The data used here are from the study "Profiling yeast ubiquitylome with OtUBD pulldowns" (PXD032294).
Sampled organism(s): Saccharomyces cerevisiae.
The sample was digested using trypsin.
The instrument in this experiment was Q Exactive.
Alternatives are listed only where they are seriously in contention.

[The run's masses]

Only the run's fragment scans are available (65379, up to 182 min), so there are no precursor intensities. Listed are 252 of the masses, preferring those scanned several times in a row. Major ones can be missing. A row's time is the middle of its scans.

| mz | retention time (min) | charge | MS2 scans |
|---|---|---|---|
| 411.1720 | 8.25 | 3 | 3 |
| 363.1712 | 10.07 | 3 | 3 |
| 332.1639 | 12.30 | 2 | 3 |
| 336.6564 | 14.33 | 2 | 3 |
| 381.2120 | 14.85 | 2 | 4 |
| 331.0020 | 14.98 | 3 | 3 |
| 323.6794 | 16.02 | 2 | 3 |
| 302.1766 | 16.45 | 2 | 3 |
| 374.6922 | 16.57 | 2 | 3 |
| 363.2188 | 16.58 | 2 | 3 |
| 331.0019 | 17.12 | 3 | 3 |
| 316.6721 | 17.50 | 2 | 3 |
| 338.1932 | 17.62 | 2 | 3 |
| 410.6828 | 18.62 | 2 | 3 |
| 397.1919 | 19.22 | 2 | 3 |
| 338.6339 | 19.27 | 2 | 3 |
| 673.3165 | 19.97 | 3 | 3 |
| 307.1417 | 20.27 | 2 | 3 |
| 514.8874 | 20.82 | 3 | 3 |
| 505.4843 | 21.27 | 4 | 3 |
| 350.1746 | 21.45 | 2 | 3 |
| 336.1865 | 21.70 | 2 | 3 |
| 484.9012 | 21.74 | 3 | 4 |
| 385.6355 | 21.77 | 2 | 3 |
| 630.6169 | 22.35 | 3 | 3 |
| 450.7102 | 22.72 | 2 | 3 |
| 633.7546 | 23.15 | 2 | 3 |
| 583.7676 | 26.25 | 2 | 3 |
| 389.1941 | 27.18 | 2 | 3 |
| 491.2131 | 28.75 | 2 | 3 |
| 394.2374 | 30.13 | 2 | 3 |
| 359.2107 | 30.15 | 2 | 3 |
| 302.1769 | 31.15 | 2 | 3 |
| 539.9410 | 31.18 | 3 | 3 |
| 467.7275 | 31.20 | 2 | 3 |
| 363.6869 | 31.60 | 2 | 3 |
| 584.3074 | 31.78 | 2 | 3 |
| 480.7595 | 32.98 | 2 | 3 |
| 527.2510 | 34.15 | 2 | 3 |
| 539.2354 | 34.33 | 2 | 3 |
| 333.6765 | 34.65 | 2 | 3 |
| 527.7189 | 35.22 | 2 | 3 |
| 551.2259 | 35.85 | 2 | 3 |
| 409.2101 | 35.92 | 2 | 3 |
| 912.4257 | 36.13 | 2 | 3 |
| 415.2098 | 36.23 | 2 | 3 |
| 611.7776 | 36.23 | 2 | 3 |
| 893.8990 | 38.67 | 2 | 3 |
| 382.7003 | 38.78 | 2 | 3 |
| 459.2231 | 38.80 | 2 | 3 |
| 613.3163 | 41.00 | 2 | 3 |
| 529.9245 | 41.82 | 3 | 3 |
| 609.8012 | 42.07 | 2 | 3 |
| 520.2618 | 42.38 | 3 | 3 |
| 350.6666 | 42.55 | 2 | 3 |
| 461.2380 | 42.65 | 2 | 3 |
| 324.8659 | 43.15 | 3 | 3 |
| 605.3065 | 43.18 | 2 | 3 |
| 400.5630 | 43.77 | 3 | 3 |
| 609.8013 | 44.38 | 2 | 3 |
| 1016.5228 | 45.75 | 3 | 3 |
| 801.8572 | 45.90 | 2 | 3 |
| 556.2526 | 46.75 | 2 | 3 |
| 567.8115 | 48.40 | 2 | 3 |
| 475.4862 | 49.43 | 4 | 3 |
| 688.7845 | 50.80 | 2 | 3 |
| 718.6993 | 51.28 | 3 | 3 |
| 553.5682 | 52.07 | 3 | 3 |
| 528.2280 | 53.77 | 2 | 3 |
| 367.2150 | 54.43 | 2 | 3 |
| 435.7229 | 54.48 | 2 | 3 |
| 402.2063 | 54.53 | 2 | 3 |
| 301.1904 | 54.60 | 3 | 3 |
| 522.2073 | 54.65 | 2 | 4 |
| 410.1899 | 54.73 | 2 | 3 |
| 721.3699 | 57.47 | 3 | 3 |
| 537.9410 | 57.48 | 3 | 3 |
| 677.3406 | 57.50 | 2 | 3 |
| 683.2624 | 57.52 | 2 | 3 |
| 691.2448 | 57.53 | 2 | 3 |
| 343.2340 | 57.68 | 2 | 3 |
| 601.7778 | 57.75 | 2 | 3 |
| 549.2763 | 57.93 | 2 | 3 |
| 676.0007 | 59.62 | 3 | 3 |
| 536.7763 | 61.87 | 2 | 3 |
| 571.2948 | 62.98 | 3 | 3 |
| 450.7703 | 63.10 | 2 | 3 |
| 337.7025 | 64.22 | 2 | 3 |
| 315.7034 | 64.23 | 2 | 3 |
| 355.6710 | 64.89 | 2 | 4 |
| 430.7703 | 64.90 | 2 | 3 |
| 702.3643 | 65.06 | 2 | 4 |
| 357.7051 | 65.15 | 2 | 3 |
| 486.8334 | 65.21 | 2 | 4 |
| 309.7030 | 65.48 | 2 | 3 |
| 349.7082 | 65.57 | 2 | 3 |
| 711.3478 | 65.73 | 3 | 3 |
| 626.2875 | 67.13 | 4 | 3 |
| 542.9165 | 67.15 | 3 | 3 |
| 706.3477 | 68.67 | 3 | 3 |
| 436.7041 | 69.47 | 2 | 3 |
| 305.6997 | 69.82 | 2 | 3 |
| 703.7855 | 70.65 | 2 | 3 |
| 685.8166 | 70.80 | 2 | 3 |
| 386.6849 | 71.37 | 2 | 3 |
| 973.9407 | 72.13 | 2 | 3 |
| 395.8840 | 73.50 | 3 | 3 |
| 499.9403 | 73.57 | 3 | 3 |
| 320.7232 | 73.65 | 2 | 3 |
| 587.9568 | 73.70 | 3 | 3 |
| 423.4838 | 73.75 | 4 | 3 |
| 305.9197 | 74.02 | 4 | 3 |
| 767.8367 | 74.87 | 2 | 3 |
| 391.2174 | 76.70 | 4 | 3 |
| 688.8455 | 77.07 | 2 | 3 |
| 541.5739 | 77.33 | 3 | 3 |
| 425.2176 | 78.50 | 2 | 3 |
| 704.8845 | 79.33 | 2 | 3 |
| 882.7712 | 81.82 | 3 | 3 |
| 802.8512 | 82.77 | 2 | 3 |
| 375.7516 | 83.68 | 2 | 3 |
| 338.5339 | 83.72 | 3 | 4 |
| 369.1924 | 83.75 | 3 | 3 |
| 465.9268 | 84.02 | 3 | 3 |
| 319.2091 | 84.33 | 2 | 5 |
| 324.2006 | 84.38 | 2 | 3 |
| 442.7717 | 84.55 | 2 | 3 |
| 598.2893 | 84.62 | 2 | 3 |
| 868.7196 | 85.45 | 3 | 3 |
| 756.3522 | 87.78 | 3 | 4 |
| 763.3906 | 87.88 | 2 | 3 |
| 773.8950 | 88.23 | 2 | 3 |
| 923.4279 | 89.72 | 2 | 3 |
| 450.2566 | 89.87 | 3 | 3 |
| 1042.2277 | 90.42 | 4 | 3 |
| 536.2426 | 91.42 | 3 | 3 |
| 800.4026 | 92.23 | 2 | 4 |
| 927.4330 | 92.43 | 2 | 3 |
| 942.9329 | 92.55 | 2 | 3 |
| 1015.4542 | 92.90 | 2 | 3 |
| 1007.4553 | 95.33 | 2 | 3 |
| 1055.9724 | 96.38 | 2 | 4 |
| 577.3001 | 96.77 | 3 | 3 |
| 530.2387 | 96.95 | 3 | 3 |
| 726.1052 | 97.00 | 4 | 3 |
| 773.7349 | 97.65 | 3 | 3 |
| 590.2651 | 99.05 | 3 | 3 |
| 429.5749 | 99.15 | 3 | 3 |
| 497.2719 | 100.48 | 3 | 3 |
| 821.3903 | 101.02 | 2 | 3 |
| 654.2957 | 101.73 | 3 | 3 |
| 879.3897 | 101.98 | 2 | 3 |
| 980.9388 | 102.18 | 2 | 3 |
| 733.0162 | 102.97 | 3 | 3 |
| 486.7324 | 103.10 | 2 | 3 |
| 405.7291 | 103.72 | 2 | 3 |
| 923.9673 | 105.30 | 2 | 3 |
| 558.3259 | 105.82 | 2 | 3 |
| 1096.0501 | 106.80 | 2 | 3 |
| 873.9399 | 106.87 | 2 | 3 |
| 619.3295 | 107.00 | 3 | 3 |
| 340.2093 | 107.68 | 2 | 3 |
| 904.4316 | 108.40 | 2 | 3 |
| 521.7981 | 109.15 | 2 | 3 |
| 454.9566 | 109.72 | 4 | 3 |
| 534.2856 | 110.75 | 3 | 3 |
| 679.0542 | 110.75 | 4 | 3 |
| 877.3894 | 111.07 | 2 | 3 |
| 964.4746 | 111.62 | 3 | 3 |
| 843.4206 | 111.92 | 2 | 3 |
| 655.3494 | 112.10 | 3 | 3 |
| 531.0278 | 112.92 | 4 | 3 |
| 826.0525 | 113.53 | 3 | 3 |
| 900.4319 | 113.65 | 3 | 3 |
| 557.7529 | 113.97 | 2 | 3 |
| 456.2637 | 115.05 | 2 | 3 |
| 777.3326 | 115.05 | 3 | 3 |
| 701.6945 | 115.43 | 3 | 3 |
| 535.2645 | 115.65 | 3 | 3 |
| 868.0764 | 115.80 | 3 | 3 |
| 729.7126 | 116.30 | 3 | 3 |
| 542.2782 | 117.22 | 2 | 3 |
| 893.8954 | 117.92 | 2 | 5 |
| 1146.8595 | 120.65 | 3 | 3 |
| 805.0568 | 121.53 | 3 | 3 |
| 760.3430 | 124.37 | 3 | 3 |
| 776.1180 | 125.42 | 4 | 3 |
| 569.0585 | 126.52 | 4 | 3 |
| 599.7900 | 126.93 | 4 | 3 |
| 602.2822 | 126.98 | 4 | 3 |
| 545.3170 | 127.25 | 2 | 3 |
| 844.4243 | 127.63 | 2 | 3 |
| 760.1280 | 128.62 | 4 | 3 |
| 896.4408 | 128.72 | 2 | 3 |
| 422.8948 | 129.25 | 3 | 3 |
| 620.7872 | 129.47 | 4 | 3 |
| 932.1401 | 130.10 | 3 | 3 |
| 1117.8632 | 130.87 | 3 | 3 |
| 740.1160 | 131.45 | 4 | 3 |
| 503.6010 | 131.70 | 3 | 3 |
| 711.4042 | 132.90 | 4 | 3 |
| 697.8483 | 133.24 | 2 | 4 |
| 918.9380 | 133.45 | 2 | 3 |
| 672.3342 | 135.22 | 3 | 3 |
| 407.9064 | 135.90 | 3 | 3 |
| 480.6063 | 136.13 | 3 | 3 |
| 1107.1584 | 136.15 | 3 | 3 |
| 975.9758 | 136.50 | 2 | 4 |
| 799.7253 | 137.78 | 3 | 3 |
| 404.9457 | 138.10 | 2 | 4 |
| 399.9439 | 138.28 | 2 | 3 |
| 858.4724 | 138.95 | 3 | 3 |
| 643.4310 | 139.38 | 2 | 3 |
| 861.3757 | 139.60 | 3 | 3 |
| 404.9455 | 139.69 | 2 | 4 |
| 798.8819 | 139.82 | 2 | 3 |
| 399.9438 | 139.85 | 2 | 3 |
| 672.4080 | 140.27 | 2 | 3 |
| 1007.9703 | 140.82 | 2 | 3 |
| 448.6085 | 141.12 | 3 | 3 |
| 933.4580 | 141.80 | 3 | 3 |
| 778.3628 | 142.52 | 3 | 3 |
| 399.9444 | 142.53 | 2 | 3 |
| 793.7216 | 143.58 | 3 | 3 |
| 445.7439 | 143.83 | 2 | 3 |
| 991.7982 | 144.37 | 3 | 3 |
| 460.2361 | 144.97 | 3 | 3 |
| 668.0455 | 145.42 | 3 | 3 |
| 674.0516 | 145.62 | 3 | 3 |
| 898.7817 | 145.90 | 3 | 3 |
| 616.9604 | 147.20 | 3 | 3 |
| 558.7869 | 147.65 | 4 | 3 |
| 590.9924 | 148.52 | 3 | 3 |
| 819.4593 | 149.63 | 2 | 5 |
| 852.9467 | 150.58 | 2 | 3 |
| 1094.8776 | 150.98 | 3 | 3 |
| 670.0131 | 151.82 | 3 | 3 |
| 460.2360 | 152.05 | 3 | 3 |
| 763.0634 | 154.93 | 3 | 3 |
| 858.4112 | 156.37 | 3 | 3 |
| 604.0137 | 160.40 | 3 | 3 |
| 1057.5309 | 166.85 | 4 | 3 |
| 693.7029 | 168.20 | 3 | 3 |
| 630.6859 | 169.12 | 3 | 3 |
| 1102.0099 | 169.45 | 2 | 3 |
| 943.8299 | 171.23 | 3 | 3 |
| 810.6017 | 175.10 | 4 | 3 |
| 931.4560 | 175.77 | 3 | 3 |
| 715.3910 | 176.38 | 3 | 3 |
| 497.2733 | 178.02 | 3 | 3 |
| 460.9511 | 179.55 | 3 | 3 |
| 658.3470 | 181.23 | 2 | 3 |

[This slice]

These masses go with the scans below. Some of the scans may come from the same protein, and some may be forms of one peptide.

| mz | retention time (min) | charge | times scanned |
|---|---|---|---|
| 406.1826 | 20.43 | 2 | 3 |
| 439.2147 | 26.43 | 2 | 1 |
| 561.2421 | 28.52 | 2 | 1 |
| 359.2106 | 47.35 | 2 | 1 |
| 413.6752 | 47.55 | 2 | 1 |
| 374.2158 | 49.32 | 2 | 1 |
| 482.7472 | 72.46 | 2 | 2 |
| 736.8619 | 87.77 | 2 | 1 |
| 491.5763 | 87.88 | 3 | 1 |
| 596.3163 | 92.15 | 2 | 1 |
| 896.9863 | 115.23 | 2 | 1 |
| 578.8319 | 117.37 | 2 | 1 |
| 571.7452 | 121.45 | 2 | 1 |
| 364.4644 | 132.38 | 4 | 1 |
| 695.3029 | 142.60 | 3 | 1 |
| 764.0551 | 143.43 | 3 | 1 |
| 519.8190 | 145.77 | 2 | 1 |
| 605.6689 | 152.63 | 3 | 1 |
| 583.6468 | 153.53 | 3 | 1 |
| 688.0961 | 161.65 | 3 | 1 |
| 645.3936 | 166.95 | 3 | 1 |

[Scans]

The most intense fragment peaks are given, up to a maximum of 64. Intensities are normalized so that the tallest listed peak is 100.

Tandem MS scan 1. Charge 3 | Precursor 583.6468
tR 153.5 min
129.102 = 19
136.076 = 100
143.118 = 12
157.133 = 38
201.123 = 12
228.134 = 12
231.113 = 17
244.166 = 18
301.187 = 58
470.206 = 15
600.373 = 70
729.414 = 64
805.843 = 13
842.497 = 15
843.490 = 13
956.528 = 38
Ion assignments:
244.17,y2 +PK
301.19,y3 +G
600.37,y6 +SLV
729.41,y7 +E
842.50,y8 +L
129.10,y1-H2O
157.13,a2
201.12,internal-SL
228.13,internal-LN
136.08,immonium Y
Potential peptides:
* LASMLNYNLESLVGPK (fairly confident)
Protein: E4 ubiquitin-protein ligase UFD2 (UFD2, P54860)

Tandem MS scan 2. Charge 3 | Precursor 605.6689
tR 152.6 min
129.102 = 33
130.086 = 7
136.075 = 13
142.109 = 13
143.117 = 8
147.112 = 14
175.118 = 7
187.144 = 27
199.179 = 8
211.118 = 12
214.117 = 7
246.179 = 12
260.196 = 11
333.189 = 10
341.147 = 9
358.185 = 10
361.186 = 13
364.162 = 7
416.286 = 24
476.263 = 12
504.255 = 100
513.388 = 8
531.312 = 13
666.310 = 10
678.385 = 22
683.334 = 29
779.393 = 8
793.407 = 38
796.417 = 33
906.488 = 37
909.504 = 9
Ion assignments:
147.11,y1 +K
260.20,y2 +I
416.29,y4 +GV
531.31,y5 +N(deam)
678.39,y6 +F
793.41,y7 +D
906.49,y8 +L
683.33,b6
796.42,b7 +I
909.50,b8 +L
129.10,y1-H2O
130.09,y1-NH3
666.31,b6-NH3
779.39,b7-NH3
341.15,internal-PEN
Potential peptides:
* DVKPENILLDFN(deam)GVIK (confident)
Protein: MAP kinase kinase kinase SSK2 (SSK2, P53599)

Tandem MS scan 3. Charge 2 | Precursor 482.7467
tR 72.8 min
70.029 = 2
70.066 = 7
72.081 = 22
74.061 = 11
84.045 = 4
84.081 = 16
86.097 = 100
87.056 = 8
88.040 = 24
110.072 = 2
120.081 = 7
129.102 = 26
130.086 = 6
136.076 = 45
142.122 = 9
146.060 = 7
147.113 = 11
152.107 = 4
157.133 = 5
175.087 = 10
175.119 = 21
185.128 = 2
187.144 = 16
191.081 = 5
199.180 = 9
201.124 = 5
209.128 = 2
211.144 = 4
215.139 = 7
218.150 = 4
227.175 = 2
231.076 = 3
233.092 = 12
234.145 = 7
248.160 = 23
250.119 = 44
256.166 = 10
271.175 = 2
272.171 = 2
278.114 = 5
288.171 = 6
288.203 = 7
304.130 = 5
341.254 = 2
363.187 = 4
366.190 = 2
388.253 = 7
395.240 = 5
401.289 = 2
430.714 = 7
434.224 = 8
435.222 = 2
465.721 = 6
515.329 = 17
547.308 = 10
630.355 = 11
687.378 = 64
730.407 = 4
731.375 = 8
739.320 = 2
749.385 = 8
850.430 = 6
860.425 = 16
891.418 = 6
Ion assignments:
175.12,y1 +R
288.20,y2 +L
401.29,y3 +L
515.33,y4 +N
630.36,y5 +D
687.38,y6 +G
278.11,b2 +NY
271.18,y2-NH3
87.06,a1
250.12,a2
199.18,internal-LL-CO
227.18,internal-LL
86.10,immonium L/I
88.04,immonium D
136.08,immonium Y
Potential peptides:
* NYGDNLLR (confident)
Protein: E4 ubiquitin-protein ligase UFD2 (UFD2, P54860)

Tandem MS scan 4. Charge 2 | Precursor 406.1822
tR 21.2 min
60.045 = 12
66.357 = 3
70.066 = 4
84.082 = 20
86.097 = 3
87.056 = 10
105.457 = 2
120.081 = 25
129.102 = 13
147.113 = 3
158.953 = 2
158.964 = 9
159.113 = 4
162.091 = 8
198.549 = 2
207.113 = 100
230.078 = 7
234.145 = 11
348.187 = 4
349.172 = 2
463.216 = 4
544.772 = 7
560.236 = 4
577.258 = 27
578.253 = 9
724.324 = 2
Ion assignments:
147.11,y1 +K
234.15,y2 +S
348.19,y3 +N
463.22,y4 +D
577.26,y5 +N
724.32,y6 +F
129.10,y1-H2O
560.24,y5-NH3
60.05,a1
207.11,a2
230.08,internal-ND
84.08,immonium K-NH3
87.06,immonium N
120.08,immonium F
Potential peptides:
* SFNDNSK (confident)
Protein: Pyruvate decarboxylase isozyme 1 (PDC1, P06169)

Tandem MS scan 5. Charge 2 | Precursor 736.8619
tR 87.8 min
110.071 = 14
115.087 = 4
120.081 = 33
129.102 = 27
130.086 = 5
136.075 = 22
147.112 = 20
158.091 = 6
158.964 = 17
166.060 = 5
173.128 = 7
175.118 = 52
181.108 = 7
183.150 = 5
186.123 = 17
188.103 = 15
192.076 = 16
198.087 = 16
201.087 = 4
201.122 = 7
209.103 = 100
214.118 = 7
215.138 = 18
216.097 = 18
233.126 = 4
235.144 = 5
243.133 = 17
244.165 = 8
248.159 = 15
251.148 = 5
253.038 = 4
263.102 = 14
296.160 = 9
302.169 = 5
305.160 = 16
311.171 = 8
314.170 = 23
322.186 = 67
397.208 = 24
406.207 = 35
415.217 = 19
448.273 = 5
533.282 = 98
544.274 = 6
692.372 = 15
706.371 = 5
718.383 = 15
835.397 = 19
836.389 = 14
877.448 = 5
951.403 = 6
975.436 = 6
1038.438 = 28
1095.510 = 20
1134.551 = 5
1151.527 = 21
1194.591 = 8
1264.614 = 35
Ion assignments:
175.12,y1 +R
533.28,y4 +PFN
836.39,y7 +STD
951.40,y8 +D
1038.44,y9 +S
1151.53,y10 +L
1264.61,y11 +L
209.10,b2 +AH
322.19,b3 +L
158.09,y1-NH3
181.11,a2
173.13,internal-LS-CO
201.12,internal-LS
251.15,internal-HL
110.07,immonium H
120.08,immonium F
Potential peptides:
* AHLLSDSTDPFNR (confident)
Protein: E4 ubiquitin-protein ligase UFD2 (UFD2, P54860)

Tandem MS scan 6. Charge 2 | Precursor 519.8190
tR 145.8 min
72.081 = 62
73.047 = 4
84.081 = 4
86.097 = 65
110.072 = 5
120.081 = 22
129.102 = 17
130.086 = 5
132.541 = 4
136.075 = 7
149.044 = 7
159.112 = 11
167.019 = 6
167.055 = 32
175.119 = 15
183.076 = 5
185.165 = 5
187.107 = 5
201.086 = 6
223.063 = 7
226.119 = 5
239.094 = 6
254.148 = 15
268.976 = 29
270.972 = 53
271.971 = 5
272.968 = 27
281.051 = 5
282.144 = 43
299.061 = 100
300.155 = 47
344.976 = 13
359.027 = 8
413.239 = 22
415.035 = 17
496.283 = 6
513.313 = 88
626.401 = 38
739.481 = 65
Ion assignments:
175.12,y1 +R
513.31,y4 +PQL
626.40,y5 +L
739.48,y6 +L
201.09,b2 +(ac)-AS
300.16,b3 +V
413.24,b4 +L
496.28,y4-NH3
183.08,b2-H2O
282.14,b3-H2O
159.11,internal-SV-CO
187.11,internal-SV
226.12,internal-PQ
72.08,immonium V
86.10,immonium L/I
Potential peptides:
* (ac)-ASVLLPQLR (confident)
Protein: Spliceosomal protein DIB1 (DIB1, Q06819)

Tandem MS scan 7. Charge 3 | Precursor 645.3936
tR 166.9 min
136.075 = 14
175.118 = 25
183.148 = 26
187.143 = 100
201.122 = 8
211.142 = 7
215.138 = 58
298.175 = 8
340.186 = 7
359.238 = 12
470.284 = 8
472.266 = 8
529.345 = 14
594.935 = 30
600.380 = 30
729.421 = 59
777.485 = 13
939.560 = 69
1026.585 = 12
Ion assignments:
175.12,y1 +R
359.24,y3 +AI
529.35,y5 +AV
600.38,y6 +A
729.42,y7 +E
939.56,y9 +PI
470.28,y9^2+
1026.59,y10 +S
215.14,b2 +TI
777.49,b8-H2O
187.14,a2
183.15,internal-PI-CO
201.12,internal-LS
211.14,internal-PI
298.18,internal-LSP
340.19,internal-PIE
Potential peptides:
* TILGPILSLSPIEAAVAIR (fairly confident)
Protein: E4 ubiquitin-protein ligase UFD2 (UFD2, P54860)

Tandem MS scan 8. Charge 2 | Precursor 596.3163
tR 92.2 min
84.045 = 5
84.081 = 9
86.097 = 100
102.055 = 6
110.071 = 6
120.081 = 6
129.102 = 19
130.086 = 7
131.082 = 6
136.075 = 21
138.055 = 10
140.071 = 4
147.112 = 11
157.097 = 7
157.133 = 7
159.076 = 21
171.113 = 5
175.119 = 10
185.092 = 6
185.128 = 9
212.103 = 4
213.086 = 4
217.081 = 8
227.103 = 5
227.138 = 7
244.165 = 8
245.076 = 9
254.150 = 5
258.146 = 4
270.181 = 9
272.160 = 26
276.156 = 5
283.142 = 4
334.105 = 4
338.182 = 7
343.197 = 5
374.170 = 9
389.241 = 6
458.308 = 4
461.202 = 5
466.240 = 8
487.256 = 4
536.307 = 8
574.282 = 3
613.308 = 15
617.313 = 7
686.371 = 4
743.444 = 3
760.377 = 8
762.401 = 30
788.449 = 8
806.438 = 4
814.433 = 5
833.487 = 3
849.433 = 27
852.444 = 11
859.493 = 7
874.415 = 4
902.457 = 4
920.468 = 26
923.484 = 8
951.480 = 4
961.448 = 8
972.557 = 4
Ion assignments:
147.11,y1 +K
276.16,y2 +E
389.24,y3 +I
536.31,y4 +F
762.40,y6 +PE
849.43,y7 +S
920.47,y8 +A
159.08,b2 +TG
272.16,b3 +L
343.20,b4 +A
129.10,y1-H2O
130.09,y1-NH3
258.15,y2-H2O
902.46,y8-H2O
254.15,b3-H2O
131.08,a2
244.17,a3
157.10,internal-SP-CO
157.13,internal-LA-CO
171.11,internal-GL
185.09,internal-SP
185.13,internal-LA
227.10,internal-PE
374.17,internal-PEF
461.20,internal-SPEF
487.26,internal-PEFI
84.05,immonium E-H2O
84.08,immonium K-NH3
86.10,immonium L/I
102.06,immonium E
120.08,immonium F
Potential peptides:
* TGLASPEFIEK (confident)
Protein: E4 ubiquitin-protein ligase UFD2 (UFD2, P54860)

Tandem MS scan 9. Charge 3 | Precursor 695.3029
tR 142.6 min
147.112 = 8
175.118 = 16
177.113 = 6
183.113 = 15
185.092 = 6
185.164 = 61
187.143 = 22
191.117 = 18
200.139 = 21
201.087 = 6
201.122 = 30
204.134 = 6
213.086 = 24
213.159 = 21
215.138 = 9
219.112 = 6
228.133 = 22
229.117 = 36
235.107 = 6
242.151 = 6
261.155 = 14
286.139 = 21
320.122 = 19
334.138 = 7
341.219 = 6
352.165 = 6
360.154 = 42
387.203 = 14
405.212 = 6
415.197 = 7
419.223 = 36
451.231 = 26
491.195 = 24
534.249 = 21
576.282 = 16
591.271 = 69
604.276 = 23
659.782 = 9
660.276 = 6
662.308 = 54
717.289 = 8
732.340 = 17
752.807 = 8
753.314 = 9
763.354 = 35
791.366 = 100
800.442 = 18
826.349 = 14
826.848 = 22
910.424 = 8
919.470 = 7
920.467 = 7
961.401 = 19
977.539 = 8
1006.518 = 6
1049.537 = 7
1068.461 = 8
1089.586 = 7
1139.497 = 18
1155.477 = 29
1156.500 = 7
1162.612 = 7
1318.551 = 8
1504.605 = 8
Ion assignments:
175.12,y1 +R
451.23,y3 +FE
791.37,y6 +PQD
919.47,y7 +K
1068.46,y8 +C(mmts)
1155.48,y9 +S
1318.55,y10 +Y
659.78,y10^2+
717.29,y11^2+ +D
1504.61,y12 +A
752.81,y12^2+
826.35,y13^2+ +F
229.12,b2 +ID
286.14,b3 +G
415.20,b4-H2O
201.12,a2
320.12,internal-DGF
334.14,internal-FAD
352.17,internal-GFF
753.31,y12^2+ isotope
826.85,y13^2+ isotope
920.47,y7 isotope
Potential peptides:
* IDGFFADYSC(mmts)KPQDFER (confident)
Protein: E4 ubiquitin-protein ligase UFD2 (UFD2, P54860)

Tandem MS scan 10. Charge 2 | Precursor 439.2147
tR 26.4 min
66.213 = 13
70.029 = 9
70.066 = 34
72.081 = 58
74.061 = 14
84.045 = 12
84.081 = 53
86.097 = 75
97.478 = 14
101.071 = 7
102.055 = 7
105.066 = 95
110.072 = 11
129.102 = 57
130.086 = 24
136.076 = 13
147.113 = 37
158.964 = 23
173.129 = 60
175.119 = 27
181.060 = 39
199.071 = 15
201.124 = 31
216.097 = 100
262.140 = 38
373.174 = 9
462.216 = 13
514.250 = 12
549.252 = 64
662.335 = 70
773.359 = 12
Ion assignments:
147.11,y1 +K
262.14,y2 +D
462.22,y4 +AE
549.25,y5 +S
662.34,y6 +L
216.10,b2 +SQ
129.10,y1-H2O
130.09,y1-NH3
373.17,y3-H2O
199.07,b2-NH3
173.13,internal-LS-CO
201.12,internal-LS
84.05,immonium E-H2O
84.08,immonium K-NH3
86.10,immonium L/I
101.07,immonium Q
102.06,immonium E
Potential peptides:
* SQLSAEDK (confident)
Protein: Uncharacterized protein YLR179C (YLR179C, Q06252)

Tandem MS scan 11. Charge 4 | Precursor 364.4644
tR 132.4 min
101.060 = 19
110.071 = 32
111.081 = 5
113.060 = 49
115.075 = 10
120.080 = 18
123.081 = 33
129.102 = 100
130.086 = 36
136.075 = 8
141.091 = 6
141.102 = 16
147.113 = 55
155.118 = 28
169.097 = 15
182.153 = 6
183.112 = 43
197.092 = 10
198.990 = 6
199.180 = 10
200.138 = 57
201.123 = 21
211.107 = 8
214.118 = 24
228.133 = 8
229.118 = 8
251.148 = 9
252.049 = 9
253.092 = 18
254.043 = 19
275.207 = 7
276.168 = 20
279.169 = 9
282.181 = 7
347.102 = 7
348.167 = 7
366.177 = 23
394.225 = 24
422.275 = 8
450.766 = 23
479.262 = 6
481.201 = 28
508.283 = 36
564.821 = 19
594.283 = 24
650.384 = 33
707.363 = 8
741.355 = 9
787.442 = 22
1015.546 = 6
Ion assignments:
147.11,y1 +K
275.21,y2 +K
422.28,y3 +F
650.38,y5 +DI
787.44,y6 +H
394.23,y6^2+
450.77,y7^2+ +L
1015.55,y8 +D
508.28,y8^2+
564.82,y9^2+ +I
214.12,b2 +VN
129.10,y1-H2O
130.09,y1-NH3
197.09,b2-NH3
366.18,internal-DLH
479.26,internal-IDLH
481.20,internal-DLHD
110.07,immonium H
120.08,immonium F
Potential peptides:
* VNIIDLHDIFKK (confident)
Protein: Ubiquitin ligase-binding protein BUL2 (BUL2, Q03758)

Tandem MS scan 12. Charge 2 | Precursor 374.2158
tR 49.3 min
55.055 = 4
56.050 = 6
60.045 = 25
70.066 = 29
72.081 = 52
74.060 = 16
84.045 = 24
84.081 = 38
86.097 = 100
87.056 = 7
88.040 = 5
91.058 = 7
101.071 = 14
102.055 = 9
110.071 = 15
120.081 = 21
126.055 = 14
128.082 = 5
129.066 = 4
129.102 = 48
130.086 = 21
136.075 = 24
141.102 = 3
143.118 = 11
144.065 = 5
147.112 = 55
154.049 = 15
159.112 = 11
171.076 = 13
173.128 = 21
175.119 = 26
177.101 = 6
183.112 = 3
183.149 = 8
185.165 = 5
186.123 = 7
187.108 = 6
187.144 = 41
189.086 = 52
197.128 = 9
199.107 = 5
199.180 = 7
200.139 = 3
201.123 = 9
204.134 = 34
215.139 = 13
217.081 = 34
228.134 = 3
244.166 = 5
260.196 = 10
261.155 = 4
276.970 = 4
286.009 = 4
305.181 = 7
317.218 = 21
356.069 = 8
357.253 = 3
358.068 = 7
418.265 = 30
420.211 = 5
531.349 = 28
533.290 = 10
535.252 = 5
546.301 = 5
Ion assignments:
147.11,y1 +K
204.13,y2 +G
317.22,y3 +L
418.27,y4 +T
531.35,y5 +I
217.08,b2 +SE
129.10,y1-H2O
130.09,y1-NH3
186.12,y2-H2O
187.11,y2-NH3
201.12,y4-NH3^2+
60.05,a1
189.09,a2
74.06,immonium T
84.05,immonium E-H2O
84.08,immonium K-NH3
86.10,immonium L/I
102.06,immonium E
Potential peptides:
* SEITLGK (confident)
Protein: Pyruvate decarboxylase isozyme 1 (PDC1, P06169) (or a close relative)

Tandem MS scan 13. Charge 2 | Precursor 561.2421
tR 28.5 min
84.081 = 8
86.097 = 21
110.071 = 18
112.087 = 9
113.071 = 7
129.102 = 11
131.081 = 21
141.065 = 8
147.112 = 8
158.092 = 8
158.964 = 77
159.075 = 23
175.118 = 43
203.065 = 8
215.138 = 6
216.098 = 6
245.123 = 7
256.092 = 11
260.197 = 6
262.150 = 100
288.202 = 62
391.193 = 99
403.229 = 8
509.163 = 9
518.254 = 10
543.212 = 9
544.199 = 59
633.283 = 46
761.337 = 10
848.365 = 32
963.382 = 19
Ion assignments:
175.12,y1 +R
288.20,y2 +I
403.23,y3 +D
518.25,y4 +D
633.28,y5 +D
761.34,y6 +Q
848.37,y7 +S
159.08,b2 +AS
158.09,y1-NH3
141.07,b2-H2O
256.09,b3-H2O
131.08,a2
203.07,internal-SD
216.10,internal-SQ
86.10,immonium L/I
112.09,immonium R-NH3
Potential peptides:
* ASDSQDDDIR (fairly confident)
Protein: Ubiquitin ligase-binding protein BUL2 (BUL2, Q03758)

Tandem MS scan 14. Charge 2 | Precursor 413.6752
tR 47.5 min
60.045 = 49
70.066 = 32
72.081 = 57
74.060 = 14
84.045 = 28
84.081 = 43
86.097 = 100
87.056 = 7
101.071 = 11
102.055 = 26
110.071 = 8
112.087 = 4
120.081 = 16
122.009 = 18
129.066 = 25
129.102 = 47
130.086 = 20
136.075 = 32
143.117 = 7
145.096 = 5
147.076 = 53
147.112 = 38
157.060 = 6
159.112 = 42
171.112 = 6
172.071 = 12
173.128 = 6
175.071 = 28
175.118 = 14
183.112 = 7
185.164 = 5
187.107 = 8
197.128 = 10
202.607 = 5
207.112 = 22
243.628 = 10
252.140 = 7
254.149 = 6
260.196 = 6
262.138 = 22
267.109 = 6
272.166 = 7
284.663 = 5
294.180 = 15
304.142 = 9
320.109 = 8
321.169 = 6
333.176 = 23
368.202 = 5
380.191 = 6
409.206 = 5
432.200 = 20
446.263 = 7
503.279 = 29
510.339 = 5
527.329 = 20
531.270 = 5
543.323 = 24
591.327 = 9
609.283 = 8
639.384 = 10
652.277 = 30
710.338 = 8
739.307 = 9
Ion assignments:
147.11,y1 +K
262.14,y2 +D
333.18,y3 +A
446.26,y4 +L
503.28,y5 +G
252.14,y5^2+
652.28,y6 +C(mmts)
739.31,y7 +S
175.07,b2 +SS
129.10,y1-H2O
130.09,y1-NH3
243.63,y5-NH3^2+
157.06,b2-H2O
60.05,a1
147.08,a2
320.11,internal-C(mmts)GL
84.08,immonium K-NH3
86.10,immonium L/I
Potential peptides:
* SSC(mmts)GLADK (confident)
Protein: E4 ubiquitin-protein ligase UFD2 (UFD2, P54860)

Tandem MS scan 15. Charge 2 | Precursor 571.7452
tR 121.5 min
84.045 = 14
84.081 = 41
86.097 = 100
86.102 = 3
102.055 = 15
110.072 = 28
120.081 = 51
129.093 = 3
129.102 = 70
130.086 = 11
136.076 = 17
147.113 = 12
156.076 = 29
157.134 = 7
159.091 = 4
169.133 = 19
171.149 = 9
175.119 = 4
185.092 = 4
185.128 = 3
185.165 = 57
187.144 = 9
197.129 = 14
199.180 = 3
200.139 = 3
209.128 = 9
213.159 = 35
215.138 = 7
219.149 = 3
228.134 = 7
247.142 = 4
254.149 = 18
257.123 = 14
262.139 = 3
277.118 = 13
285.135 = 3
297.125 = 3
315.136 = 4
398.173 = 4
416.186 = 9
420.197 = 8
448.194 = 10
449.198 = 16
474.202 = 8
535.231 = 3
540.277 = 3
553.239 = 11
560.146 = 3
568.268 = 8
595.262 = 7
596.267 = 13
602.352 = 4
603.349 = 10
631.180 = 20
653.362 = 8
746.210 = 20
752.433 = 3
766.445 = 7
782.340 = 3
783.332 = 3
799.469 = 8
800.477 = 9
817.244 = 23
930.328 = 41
Ion assignments:
175.12,y1 +R
560.15,y4 +C(mmts)C(mmts)S
631.18,y5 +A
746.21,y6 +D
817.24,y7 +A
930.33,y8 +L
213.16,b2 +VI
185.17,a2
86.10,immonium L/I
Potential peptides:
* VILADAC(mmts)C(mmts)SR (confident)
Protein: Pyruvate decarboxylase isozyme 1 (PDC1, P06169)

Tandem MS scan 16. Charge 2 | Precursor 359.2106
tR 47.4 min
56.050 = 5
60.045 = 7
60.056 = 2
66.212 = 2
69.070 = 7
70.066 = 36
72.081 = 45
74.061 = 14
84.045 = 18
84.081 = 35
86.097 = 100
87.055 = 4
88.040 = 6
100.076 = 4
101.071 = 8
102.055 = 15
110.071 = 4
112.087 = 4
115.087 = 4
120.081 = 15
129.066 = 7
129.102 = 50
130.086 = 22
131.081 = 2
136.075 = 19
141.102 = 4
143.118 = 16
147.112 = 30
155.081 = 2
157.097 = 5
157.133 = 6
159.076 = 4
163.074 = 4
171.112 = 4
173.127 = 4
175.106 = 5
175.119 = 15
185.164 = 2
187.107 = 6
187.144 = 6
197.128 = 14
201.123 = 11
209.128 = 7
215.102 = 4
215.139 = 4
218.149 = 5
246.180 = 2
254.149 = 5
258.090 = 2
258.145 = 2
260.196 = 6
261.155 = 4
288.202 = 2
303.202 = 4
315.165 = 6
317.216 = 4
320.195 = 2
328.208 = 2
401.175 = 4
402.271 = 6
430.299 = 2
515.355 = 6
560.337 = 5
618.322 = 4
Ion assignments:
147.11,y1 +K
218.15,y2 +A
317.22,y3 +V
430.30,y4 +I
129.10,y1-H2O
130.09,y1-NH3
201.12,y2-NH3
102.06,a1
60.05,immonium S
72.08,immonium V
84.08,immonium K-NH3
86.10,immonium L/I
Potential peptides:
* (ac)-SSAIVAK (leaning)
Protein: Uncharacterized protein YLR179C (YLR179C, Q06252), if the peptide is right

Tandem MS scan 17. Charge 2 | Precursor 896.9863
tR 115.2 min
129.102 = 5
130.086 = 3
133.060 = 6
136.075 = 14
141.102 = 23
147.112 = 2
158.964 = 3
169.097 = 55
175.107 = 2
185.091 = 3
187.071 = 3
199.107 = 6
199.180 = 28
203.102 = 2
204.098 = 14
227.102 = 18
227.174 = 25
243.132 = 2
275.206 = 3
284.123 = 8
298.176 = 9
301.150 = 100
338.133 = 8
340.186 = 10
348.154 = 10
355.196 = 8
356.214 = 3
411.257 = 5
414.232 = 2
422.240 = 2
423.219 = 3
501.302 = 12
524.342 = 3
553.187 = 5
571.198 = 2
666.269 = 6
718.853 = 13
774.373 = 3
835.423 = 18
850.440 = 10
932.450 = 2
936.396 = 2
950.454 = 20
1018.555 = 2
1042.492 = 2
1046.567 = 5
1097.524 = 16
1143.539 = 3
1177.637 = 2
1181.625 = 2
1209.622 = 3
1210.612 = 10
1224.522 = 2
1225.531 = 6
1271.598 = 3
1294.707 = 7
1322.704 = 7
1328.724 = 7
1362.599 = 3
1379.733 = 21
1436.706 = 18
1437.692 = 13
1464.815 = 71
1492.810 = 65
Ion assignments:
133.06,y1 +N
204.10,y2 +A
301.15,y3 +P
414.23,y4 +L
1328.72,y12
203.10,b2 +TT
850.44,b7
1046.57,b9 +PV
1209.62,b10 +Y
1322.70,b11 +L
1379.73,b12 +G
1492.81,b13 +L
187.07,y2-NH3
284.12,y3-NH3
185.09,b2-H2O
348.15,b3-H2O
175.11,a2
1181.63,a10
1294.71,a11
1464.82,a13
136.08,immonium Y
Potential peptides:
* TTYVTQRPVYLGLPAN (confident)
Protein: Pyruvate decarboxylase isozyme 1 (PDC1, P06169)

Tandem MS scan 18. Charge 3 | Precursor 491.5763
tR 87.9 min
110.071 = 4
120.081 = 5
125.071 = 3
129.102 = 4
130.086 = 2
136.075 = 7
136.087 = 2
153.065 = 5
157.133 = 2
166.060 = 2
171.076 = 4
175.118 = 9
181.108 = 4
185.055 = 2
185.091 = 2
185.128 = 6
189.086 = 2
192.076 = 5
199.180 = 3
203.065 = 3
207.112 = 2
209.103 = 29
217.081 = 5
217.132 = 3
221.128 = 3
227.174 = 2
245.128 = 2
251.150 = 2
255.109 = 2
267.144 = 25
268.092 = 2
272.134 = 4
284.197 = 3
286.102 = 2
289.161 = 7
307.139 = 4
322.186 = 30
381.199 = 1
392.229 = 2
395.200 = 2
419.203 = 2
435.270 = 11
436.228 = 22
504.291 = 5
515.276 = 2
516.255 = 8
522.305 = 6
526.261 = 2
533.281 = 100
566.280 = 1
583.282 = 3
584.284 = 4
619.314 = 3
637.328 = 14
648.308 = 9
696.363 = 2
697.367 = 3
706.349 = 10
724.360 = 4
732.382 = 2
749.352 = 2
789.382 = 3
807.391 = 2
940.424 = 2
The same neutral mass as scan 5, at another charge and at about the same time. Shared peaks include scan 5's b2, b3, y1 and y4.
Ion assignments:
175.12,y1 +R
289.16,y2 +N
436.23,y3 +F
533.28,y4 +P
267.14,y4^2+
648.31,y5 +D
749.35,y6 +T
209.10,b2 +AH
322.19,b3 +L
435.27,b4 +L
522.31,b5 +S
637.33,b6 +D
724.36,b7 +S
272.13,y2-NH3
419.20,y3-NH3
516.26,y4-NH3
504.29,b5-H2O
619.31,b6-H2O
706.35,b7-H2O
807.39,b8-H2O
181.11,a2
696.36,a7
171.08,internal-ST-H2O
185.06,internal-SD-H2O
189.09,internal-ST
199.18,internal-LL-CO
203.07,internal-SD
217.08,internal-TD
217.13,internal-PF-CO
227.17,internal-LL
245.13,internal-PF
251.15,internal-HL
110.07,immonium H
120.08,immonium F
Potential peptides:
* AHLLSDSTDPFNR (confident)
Protein: E4 ubiquitin-protein ligase UFD2 (UFD2, P54860)

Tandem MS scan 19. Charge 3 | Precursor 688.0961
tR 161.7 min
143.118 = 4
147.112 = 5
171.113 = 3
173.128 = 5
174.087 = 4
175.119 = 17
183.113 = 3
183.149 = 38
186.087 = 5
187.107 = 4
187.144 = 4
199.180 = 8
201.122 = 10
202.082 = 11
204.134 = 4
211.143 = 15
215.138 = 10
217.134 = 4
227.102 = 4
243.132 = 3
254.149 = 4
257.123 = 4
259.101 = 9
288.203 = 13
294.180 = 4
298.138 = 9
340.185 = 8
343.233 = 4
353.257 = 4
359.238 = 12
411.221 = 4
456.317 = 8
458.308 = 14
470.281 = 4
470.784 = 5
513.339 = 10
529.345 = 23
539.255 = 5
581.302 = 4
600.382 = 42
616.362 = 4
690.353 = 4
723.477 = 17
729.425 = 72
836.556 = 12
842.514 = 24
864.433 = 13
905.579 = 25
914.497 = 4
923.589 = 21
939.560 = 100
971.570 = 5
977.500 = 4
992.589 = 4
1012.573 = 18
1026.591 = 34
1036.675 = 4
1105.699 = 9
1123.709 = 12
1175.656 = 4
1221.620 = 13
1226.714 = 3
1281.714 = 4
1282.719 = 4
Relative to scan 7, the neutral mass is about 128.11 Da heavier. The peaks in common include that scan's y1, y3, y5, y6, y7, y9, y9^2+ and y10.
Ion assignments:
175.12,y1 +R
288.20,y2 +I
359.24,y3 +A
458.31,y4 +V
529.35,y5 +A
600.38,y6 +A
729.43,y7 +E
842.51,y8 +I
939.56,y9 +P
470.28,y9^2+
1026.59,y10 +S
1226.71,y12 +SL
343.23,b3 +KTI
456.32,b4 +L
513.34,b5 +G
723.48,b7 +PI
836.56,b8 +L
923.59,b9 +S
1036.68,b10 +L
1123.71,b11 +S
905.58,b9-H2O
1105.70,b11-H2O
143.12,internal-LG-CO
171.11,internal-LG
173.13,internal-LS-CO
183.11,internal-LS-H2O
183.15,internal-PI-CO
187.14,internal-TI-CO
201.12,internal-LS
211.14,internal-PI
215.14,internal-TI
243.13,internal-IE
340.19,internal-PIE
411.22,internal-PIEA
Potential peptides:
* KTILGPILSLSPIEAAVAIR (fairly confident)
Protein: E4 ubiquitin-protein ligase UFD2 (UFD2, P54860)

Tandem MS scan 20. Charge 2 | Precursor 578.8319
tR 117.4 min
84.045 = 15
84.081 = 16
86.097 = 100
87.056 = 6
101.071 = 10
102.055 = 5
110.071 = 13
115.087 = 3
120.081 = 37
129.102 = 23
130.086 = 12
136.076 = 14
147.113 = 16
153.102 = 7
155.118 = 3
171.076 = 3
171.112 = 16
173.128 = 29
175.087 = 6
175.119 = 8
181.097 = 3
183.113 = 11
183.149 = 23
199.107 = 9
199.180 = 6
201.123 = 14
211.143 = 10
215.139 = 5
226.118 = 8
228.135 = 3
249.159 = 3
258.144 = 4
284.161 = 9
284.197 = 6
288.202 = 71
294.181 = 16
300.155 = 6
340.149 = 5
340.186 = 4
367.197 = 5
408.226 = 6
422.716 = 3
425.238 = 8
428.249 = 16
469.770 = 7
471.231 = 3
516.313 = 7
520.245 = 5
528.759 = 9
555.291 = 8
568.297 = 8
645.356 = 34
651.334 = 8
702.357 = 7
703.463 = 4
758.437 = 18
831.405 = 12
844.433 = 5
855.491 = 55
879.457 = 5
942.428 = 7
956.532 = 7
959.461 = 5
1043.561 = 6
Ion assignments:
175.12,y1 +R
288.20,y2 +I
516.31,y4 +ID
645.36,y5 +E
758.44,y6 +I
855.49,y7 +P
428.25,y7^2+
956.53,y8 +T
1043.56,y9 +S
201.12,b2 +LS
469.77,y8-H2O^2+
183.11,b2-H2O
284.16,b3-H2O
173.13,a2
171.11,internal-TP-CO
181.10,internal-TP-H2O
183.15,internal-PI-CO
199.11,internal-TP
211.14,internal-PI
340.19,internal-PIE
568.30,internal-PIEID
84.05,immonium E-H2O
86.10,immonium L/I
102.06,immonium E
Potential peptides:
* LSTPIEIDIR (confident)
Protein: Ubiquitin ligase-binding protein BUL2 (BUL2, Q03758)

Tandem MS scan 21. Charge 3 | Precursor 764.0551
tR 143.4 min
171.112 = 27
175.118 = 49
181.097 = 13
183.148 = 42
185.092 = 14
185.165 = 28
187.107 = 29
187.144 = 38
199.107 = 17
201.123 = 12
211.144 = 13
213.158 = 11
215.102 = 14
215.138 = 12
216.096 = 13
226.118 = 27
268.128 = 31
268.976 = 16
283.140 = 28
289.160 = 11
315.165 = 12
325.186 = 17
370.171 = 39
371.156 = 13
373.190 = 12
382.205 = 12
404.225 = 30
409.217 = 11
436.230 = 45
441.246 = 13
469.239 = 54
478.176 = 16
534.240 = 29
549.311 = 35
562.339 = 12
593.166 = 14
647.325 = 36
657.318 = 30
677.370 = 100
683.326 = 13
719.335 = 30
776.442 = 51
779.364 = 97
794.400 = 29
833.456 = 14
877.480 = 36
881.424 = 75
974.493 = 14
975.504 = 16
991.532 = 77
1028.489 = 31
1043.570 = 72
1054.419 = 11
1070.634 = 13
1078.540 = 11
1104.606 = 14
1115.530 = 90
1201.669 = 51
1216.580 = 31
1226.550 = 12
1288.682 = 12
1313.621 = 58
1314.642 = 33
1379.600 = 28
Ion assignments:
175.12,y1 +R
289.16,y2 +N
436.23,y3 +F
549.31,y4 +L
677.37,y5 +Q
776.44,y6 +V
877.48,y7 +T
991.53,y8 +N
1104.61,y9 +L
1201.67,y10 +P
1288.68,y11 +S
185.09,b2 +SP
370.17,b4 +NA
469.24,b5 +V
719.34,b7 +YS
974.49,y8-NH3
441.25,a5
283.14,internal-PNA
315.17,internal-NTV
325.19,internal-PLN
371.16,internal-SPGE
382.21,internal-PNAV
975.50,y8-NH3 isotope
Potential peptides:
* SPNAVYSPGESPLNTVQLFNR (confident)
Protein: MAP kinase kinase kinase SSK2 (SSK2, P53599)

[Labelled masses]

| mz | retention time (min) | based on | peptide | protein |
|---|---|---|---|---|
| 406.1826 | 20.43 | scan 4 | SFNDNSK | PDC1 |
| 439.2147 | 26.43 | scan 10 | SQLSAEDK | YLR179C |
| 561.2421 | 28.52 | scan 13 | ASDSQDDDIR | BUL2 |
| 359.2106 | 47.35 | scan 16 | (ac)-SSAIVAK (uncertain) | YLR179C, if the peptide is right |
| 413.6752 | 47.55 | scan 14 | SSC(mmts)GLADK | UFD2 |
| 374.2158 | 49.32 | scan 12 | SEITLGK | PDC1 (or a close relative) |
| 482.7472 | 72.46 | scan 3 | NYGDNLLR | UFD2 |
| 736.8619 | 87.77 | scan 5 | AHLLSDSTDPFNR | UFD2 |
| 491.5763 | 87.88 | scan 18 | AHLLSDSTDPFNR | UFD2 |
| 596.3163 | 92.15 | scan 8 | TGLASPEFIEK | UFD2 |
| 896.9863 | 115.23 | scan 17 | TTYVTQRPVYLGLPAN | PDC1 |
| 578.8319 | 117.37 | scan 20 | LSTPIEIDIR | BUL2 |
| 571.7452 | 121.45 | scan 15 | VILADAC(mmts)C(mmts)SR | PDC1 |
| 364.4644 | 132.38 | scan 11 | VNIIDLHDIFKK | BUL2 |
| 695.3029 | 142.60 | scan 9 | IDGFFADYSC(mmts)KPQDFER | UFD2 |
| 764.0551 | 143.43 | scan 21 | SPNAVYSPGESPLNTVQLFNR | SSK2 |
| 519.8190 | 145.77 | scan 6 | (ac)-ASVLLPQLR | DIB1 |
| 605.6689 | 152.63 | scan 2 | DVKPENILLDFN(deam)GVIK | SSK2 |
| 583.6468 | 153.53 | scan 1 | LASMLNYNLESLVGPK | UFD2 |
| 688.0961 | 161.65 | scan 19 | KTILGPILSLSPIEAAVAIR | UFD2 |
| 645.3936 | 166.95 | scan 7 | TILGPILSLSPIEAAVAIR | UFD2 |

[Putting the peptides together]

- Scans 1, 3, 5, 7, 8, 9, 14, 18 and 19: 8 peptides of E4 ubiquitin-protein ligase UFD2 (UFD2, P54860). These scans cover residues 197-241, 736-743, 768-783, 846-856 and 914-926 of its 961 residues.
- Scans 2 and 21: 2 peptides of MAP kinase kinase kinase SSK2 (SSK2, P53599). These scans cover residues 68-88 and 1390-1405 of its 1579 residues.
- Scans 4, 12, 15 and 17: 4 peptides of Pyruvate decarboxylase isozyme 1 (PDC1, P06169). These scans cover residues 2-8, 155-170, 215-224 and 526-532 of its 563 residues. 1 of the peptides could also come from a close relative.
- Scans 11, 13 and 20: 3 peptides of Ubiquitin ligase-binding protein BUL2 (BUL2, Q03758). These scans cover residues 56-65, 231-240 and 788-799 of its 920 residues.